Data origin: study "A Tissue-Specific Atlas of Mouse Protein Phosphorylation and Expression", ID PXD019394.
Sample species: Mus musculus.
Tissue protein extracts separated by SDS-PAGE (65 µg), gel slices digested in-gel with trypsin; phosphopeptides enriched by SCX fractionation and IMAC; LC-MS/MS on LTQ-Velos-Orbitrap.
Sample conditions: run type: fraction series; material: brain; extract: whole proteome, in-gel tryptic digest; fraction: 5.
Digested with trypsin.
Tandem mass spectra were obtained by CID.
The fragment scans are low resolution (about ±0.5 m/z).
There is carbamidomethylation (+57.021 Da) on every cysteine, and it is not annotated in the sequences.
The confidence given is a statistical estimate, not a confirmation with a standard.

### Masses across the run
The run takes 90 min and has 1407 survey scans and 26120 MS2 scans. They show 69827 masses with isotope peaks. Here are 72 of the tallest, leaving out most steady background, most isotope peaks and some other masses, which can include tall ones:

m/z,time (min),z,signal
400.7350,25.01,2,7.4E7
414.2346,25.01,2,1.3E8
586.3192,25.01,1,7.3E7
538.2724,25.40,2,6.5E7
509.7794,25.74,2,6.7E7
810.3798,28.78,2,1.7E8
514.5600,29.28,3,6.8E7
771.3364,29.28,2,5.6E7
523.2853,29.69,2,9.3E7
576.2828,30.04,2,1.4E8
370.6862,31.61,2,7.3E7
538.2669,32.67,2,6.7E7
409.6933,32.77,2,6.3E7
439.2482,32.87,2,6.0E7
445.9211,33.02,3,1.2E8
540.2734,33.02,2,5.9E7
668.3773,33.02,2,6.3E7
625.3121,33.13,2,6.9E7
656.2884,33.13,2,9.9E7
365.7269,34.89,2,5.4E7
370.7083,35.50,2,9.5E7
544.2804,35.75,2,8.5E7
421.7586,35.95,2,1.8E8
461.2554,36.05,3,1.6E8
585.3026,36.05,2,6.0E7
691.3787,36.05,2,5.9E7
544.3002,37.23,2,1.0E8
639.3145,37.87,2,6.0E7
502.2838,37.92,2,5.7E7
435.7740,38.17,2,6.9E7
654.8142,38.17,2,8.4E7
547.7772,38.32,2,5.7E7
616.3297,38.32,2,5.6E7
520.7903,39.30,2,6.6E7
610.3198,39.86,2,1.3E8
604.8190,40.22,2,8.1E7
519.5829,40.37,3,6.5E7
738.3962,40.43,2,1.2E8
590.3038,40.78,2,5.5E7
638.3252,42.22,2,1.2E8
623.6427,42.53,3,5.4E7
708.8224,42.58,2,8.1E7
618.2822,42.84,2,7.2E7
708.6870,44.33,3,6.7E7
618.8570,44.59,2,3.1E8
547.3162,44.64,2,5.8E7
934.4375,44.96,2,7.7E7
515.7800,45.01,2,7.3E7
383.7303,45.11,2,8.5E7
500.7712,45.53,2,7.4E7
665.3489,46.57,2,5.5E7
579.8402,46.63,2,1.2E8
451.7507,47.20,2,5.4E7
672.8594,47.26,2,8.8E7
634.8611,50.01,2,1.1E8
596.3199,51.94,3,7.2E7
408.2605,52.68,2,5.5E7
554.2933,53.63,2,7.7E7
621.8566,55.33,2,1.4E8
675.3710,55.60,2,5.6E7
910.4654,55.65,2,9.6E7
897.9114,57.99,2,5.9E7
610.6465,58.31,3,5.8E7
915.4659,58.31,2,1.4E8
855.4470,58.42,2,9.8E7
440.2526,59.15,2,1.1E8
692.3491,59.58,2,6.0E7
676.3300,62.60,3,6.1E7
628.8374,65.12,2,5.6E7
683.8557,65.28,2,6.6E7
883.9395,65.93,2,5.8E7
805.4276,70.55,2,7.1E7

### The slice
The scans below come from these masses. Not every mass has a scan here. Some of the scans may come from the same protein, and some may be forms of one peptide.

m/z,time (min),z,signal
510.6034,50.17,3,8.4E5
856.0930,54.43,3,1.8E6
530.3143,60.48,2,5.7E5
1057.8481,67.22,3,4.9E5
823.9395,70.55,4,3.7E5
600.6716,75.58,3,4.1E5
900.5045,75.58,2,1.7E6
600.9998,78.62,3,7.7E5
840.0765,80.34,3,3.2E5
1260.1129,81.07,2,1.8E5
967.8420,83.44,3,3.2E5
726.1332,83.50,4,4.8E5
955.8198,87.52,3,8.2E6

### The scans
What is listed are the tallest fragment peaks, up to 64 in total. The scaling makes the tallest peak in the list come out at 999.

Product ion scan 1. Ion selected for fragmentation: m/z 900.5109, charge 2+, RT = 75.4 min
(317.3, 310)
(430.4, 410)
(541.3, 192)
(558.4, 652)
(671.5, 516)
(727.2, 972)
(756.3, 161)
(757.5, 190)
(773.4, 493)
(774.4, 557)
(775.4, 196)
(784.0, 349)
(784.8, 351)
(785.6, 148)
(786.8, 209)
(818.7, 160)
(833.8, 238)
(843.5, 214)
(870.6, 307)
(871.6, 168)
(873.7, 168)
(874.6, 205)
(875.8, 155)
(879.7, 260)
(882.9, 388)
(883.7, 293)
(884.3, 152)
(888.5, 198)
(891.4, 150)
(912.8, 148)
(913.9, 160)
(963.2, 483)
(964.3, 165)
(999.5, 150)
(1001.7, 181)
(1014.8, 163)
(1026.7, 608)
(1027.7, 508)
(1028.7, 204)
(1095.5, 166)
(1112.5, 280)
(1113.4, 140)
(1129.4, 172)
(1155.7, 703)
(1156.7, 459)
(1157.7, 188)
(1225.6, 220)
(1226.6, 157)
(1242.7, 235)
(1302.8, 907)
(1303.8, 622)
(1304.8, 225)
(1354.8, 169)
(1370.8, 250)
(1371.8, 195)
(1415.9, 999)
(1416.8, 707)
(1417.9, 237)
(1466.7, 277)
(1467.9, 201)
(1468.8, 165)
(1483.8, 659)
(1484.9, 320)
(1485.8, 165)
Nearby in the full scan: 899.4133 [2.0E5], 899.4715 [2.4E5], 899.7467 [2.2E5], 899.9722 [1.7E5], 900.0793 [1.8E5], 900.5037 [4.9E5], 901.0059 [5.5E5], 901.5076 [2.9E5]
Likeliest peptide: NNGVLFENQLLQIGLK (90%)
Ions assigned:
- y3, 317.3
- y4, 430.4
- y5-NH3, 541.3
- y5, 558.4
- y6, 671.5
- b7, 774.4
- b7 M+1, 775.4
- y7, 784.8
- y7 M+1, 785.6
- y14++, 786.8
- y15++, 843.5
- b8, 888.5
- precursor-H2O++, 891.4
- y8, 912.8
- b9-NH3, 999.5
- y9, 1026.7
- b10-NH3, 1112.5
- b10-NH3 M+1, 1113.4
- y10, 1155.7
- y10 M+1, 1156.7
- b11-NH3, 1225.6
- b11-NH3 M+1, 1226.6
- b11, 1242.7
- y11, 1302.8
- y11 M+1, 1303.8
- b12, 1370.8
- b12 M+1, 1371.8
- y12, 1415.9
- y12 M+1, 1416.8
- b13, 1483.8
- b13 M+1, 1484.9

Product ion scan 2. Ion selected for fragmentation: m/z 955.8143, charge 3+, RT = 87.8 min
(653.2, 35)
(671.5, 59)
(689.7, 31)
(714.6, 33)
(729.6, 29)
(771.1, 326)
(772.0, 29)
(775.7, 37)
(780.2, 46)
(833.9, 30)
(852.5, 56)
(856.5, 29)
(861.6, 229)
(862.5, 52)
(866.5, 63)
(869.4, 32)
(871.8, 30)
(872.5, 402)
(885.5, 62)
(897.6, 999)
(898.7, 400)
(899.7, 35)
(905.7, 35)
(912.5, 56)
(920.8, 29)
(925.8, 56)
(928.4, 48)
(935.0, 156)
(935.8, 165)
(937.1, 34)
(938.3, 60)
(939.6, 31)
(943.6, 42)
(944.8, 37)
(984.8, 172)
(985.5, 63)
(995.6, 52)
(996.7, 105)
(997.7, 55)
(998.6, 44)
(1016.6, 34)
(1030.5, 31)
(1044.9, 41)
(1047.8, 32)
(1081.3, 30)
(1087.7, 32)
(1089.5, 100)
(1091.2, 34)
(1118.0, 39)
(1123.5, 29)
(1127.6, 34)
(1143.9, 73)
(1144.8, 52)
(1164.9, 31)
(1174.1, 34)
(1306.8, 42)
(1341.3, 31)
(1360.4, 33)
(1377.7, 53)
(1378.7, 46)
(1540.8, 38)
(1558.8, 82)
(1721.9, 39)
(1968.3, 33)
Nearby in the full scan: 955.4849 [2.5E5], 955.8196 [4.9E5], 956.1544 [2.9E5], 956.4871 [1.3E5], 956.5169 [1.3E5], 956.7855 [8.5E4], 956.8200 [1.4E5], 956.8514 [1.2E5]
Likeliest peptide: IVTSASTDLQDYTYYFVPAPWLSVK with an M+1 precursor (85%)
Ions assigned:
- y6, 729.6
- b14-H2O++, 771.1
- b14++, 780.2
- b15++, 861.6
- y8, 897.6
- y8 M+1, 898.7
- b16++, 935.0
- b17++, 984.8
- y9, 996.7
- y9 M+1, 997.7
- b10, 1016.6
- y10, 1143.9
- y10 M+1, 1144.8
- y11, 1306.8
- b13-H2O, 1377.7
- b14-H2O, 1540.8
- b14, 1558.8
- b15, 1721.9

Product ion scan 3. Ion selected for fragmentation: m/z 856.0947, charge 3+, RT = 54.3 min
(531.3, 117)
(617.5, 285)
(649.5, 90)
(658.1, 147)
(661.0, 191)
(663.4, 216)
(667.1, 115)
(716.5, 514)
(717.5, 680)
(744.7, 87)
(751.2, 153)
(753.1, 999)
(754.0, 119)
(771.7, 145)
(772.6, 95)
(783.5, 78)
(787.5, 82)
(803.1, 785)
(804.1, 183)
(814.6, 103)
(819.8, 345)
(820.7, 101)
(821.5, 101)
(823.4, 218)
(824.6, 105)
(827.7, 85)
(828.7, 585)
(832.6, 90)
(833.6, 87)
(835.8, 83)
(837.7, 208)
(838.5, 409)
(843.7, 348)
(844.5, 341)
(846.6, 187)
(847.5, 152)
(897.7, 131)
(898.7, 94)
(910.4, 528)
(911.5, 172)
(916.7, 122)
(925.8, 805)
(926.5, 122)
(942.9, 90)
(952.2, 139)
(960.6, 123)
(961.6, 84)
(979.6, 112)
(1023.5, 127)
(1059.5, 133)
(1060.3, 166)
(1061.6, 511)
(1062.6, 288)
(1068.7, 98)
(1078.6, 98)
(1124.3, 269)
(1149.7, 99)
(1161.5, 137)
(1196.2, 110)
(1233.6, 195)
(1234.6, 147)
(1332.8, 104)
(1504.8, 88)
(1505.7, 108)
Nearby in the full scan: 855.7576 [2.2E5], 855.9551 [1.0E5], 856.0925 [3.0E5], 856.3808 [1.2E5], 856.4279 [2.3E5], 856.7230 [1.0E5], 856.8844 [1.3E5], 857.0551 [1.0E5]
Likeliest peptide: KGVSASSVPFTPSSPLLSCSQEGSR with an M+1 precursor (90%)
Ions assigned:
- b11++, 531.3
- b7 or y11++, 617.5
- y12++, 661.0
- y6, 663.4
- b14++, 667.1
- b8, 716.5
- y14++, 753.1
- y7, 823.4
- y7 M+1, 824.6
- b17++, 828.7
- y8, 910.4
- y8 M+1, 911.5
- y17++, 925.8
- b19++, 952.2
- b10, 960.6
- b10 M+1, 961.6
- y9, 1023.5
- b21++, 1059.5
- b11, 1061.6
- b11 M+1, 1062.6
- b22++, 1124.3
- b24++, 1196.2
- y11, 1233.6
- y11 M+1, 1234.6
- b14, 1332.8
- y14, 1504.8

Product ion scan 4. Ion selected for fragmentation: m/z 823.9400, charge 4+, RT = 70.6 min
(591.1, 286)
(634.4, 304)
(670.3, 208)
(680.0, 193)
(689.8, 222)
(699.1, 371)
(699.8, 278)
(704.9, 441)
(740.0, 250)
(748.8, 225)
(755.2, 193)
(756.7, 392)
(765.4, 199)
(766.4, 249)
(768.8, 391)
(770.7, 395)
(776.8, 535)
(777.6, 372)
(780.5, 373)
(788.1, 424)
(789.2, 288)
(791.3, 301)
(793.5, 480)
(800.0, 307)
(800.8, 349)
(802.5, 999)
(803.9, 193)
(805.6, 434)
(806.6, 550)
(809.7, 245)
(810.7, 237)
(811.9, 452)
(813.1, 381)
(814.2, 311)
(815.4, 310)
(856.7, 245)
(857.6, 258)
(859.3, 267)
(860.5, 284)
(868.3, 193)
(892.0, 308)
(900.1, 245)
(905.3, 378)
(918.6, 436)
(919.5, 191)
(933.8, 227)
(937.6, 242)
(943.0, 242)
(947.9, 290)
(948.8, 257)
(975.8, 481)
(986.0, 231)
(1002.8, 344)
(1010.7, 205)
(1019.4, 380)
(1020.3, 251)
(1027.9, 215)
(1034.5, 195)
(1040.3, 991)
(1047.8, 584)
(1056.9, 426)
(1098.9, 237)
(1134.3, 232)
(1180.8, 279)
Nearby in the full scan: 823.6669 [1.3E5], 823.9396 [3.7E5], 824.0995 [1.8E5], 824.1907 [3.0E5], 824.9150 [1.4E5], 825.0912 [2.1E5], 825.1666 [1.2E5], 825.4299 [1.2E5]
Likeliest peptide: KPHNKPSGVPGVSLLSPLSESPVEEFQYIR with an M+1 precursor (70%)
Ions assigned:
- b15++, 756.7
- b16++, 800.0
- b18++ or b26+++, 905.3
- y16++ or b27+++, 947.9
- b21++, 1056.9
- y9 or b12-H2O, 1180.8

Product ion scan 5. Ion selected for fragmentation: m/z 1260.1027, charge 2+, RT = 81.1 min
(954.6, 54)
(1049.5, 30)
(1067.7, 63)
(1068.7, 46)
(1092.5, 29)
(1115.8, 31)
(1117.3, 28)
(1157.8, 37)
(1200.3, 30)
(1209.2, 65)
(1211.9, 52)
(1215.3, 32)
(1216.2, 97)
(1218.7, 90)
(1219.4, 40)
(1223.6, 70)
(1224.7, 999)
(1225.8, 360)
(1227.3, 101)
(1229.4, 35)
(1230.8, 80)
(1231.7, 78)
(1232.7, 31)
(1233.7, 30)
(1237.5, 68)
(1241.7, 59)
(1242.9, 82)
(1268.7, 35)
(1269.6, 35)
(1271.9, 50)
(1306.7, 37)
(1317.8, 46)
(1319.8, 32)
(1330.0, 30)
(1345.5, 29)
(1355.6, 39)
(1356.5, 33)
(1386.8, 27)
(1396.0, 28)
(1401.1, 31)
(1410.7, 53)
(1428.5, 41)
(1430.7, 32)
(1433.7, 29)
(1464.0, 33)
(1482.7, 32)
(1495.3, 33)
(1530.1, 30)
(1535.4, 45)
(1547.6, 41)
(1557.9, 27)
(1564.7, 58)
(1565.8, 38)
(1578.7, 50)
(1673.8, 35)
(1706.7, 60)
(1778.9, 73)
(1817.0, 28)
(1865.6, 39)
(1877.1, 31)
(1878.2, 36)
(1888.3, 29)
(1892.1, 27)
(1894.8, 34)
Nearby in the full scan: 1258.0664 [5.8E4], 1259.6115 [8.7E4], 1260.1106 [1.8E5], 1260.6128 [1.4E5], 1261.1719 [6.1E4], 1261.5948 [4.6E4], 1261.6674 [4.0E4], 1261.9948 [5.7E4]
Likeliest peptide: SNAQQIVAEM[Oxidation]LSYLETADYSIR with an M+1 precursor (50%); SN[Deamidated]AQQIVAEM[Oxidation]LSYLETADYSIR (15%); SNAQQ[Deamidated]IVAEM[Oxidation]LSYLETADYSIR (5%)
Deamidation and a 13C precursor both add about 1 Da.
Ions assigned (top candidate):
- y8, 954.6
- y9, 1067.7
- y9 M+1, 1068.7
- y21++, 1216.2
- y10, 1230.8
- y10 M+1, 1231.7
- y11, 1317.8
- y12, 1430.7
- y16, 1877.1
- y16 M+1, 1878.2

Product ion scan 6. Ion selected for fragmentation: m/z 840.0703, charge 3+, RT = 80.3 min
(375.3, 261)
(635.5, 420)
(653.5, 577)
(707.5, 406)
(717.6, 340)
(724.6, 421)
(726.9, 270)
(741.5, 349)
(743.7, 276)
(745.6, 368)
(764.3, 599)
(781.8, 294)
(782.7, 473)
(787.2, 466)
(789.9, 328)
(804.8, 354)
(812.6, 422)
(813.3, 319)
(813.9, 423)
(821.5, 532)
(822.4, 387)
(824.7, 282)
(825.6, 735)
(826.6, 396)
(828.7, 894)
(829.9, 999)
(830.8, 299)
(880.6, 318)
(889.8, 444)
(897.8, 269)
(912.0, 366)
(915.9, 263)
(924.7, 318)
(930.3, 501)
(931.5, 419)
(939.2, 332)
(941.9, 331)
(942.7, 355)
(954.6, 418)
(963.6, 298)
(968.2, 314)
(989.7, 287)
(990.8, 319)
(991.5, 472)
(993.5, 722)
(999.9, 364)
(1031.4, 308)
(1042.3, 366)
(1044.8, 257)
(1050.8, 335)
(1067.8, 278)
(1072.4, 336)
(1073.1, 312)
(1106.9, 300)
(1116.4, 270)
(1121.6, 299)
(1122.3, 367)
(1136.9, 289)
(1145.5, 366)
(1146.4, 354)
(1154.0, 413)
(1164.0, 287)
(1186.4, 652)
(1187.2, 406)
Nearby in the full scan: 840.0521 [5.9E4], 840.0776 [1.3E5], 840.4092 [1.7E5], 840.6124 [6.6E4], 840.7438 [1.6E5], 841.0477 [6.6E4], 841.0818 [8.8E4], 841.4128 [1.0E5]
Likeliest peptide: SNAQQIVAEM[Oxidation]LSYLETADYSIR (90%)
Ions assigned:
- y3, 375.3
- y5, 653.5
- y6, 724.6
- b7, 741.5
- y13++, 789.9
- b8, 812.6
- y7, 825.6
- y7 M+1, 826.6
- y15++, 889.8
- y16++, 939.2
- y8, 954.6
- y9, 1067.8
- b20++, 1116.4
- b21-H2O++, 1164.0

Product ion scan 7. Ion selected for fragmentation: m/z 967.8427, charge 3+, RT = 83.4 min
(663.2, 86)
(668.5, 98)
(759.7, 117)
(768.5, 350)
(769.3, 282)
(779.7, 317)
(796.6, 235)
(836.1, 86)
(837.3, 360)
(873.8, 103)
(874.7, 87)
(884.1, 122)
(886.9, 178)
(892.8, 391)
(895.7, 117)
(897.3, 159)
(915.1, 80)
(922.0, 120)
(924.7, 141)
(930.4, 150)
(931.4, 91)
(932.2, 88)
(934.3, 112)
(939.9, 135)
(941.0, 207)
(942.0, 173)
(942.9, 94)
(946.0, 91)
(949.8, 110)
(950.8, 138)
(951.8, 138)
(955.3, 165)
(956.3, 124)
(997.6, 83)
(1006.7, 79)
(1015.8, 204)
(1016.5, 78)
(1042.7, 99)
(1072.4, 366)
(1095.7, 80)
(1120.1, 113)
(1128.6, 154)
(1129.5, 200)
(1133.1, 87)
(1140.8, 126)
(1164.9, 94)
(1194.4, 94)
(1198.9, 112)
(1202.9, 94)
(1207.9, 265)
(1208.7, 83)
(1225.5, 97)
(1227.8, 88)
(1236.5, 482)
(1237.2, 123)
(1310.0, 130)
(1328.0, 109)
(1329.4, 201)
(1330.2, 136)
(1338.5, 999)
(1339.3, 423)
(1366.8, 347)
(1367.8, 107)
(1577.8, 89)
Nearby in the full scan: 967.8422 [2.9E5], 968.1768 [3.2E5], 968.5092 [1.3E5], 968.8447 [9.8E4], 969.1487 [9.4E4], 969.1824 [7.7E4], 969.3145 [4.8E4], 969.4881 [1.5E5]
Likeliest peptide: IIGFGSALLEEVDPNPANFVGAGIIHTK with a sodium ion in place of a proton (+21.982 Da); the site is not settled (90%)
Ions assigned:
- y6, 668.5
- y15++, 768.5
- y8, 796.6
- y16++, 837.3
- b17++ or y25+++, 873.8
- y26+++, 892.8
- b18++ or y27+++, 930.4
- y18++, 950.8
- y19-H2O++, 1006.7
- y19++, 1015.8
- y10, 1042.7
- y20++, 1072.4
- y21++, 1128.6
- b24++, 1202.9
- y23++, 1207.9
- y12, 1227.8
- y24++, 1236.5
- y25++, 1310.0
- b26++, 1328.0
- y26++, 1338.5
- b13, 1366.8
- b13 M+1, 1367.8
- b15, 1577.8

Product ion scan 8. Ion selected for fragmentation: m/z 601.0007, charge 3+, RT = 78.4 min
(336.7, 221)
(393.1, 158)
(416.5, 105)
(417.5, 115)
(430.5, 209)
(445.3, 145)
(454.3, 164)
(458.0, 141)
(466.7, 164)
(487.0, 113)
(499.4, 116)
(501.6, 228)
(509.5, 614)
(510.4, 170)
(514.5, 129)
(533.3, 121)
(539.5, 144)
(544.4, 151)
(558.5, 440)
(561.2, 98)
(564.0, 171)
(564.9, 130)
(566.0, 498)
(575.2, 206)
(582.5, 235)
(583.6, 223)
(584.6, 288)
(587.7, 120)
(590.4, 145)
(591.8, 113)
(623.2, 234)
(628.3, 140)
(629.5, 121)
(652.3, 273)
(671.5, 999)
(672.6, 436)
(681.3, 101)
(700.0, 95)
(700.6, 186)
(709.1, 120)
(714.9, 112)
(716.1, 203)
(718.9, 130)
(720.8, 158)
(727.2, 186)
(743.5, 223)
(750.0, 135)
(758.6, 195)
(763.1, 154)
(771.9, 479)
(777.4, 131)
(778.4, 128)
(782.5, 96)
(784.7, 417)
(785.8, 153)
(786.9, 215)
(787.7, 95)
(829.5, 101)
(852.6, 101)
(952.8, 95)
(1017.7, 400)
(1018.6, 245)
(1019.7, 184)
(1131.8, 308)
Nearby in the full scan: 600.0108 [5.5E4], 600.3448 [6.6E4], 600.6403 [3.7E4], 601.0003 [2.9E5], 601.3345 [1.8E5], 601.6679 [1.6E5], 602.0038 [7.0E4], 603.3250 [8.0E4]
Likeliest peptide: NN[Deamidated]GVLFENQLLQIGLK (35%); NNGVLFEN[Deamidated]QLLQIGLK (15%); N[Deamidated]NGVLFENQLLQIGLK (10%)
Localization is not certain.
Ions assigned (top candidate):
- y4, 430.5
- b8++, 445.3
- b5, 499.4
- b9++, 509.5
- y5, 558.5
- b10++, 566.0
- y11++, 652.3
- y6, 671.5
- y6 M+1, 672.6
- y7, 784.7
- y7 M+1, 785.8
- y14++, 786.9
- b9, 1017.7
- b9 M+1, 1018.6

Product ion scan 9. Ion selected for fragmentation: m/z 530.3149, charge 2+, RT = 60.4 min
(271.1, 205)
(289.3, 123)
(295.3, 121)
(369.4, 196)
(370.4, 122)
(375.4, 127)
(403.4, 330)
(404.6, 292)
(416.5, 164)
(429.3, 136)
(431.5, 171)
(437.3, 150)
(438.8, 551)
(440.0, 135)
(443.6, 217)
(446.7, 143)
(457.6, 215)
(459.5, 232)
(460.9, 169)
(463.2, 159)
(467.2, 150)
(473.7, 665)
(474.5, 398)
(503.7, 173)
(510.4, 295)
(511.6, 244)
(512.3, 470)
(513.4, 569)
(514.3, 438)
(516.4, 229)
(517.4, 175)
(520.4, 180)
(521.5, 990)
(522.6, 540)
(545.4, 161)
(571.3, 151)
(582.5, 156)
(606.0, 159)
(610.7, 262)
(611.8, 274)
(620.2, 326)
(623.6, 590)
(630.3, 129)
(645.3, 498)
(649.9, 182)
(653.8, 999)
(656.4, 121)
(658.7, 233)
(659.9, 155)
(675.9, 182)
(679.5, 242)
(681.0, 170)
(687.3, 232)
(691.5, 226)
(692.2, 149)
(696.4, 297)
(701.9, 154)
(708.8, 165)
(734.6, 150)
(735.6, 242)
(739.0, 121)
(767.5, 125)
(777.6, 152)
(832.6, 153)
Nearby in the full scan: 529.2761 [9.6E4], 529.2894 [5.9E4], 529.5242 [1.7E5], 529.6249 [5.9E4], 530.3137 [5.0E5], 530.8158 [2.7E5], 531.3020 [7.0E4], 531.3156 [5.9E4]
Likeliest peptide: no confident match

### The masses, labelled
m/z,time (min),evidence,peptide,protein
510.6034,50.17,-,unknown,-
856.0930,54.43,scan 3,KGVSASSVPFTPSSPLLSCSQEGSR with an M+1 precursor,Git1
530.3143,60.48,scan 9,unknown,-
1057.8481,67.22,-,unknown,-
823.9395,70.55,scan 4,KPHNKPSGVPGVSLLSPLSESPVEEFQYIR with an M+1 precursor (uncertain),"Garnl3, if the peptide is right"
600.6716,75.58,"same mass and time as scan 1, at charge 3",NNGVLFENQLLQIGLK,Ap2a2
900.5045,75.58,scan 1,NNGVLFENQLLQIGLK,Ap2a2
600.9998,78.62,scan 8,NN[Deamidated]GVLFENQLLQIGLK (only a guess),"Ap2a2, if the peptide is right"
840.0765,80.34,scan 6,SNAQQIVAEM[Oxidation]LSYLETADYSIR,Ap2a2
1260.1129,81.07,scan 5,SNAQQIVAEM[Oxidation]LSYLETADYSIR with an M+1 precursor (only a guess),"Ap2a2, if the peptide is right"
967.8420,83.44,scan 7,"IIGFGSALLEEVDPNPANFVGAGIIHTK, carrying a sodium ion in place of a proton (+21.982 Da) at an undetermined site",Ap2a2
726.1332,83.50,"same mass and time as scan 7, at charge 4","IIGFGSALLEEVDPNPANFVGAGIIHTK, carrying a sodium ion in place of a proton (+21.982 Da) at an undetermined site",Ap2a2
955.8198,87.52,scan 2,IVTSASTDLQDYTYYFVPAPWLSVK with an M+1 precursor,Ap2a2

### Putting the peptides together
- Scans 1, 2, 6 and 7: 4 peptides of AP-2 complex subunit alpha-2 (Ap2a2, P17427). These scans cover residues 236-260, 399-420, 712-727 and 869-896 of its 938 residues. Scans 5 and 8 may belong here too.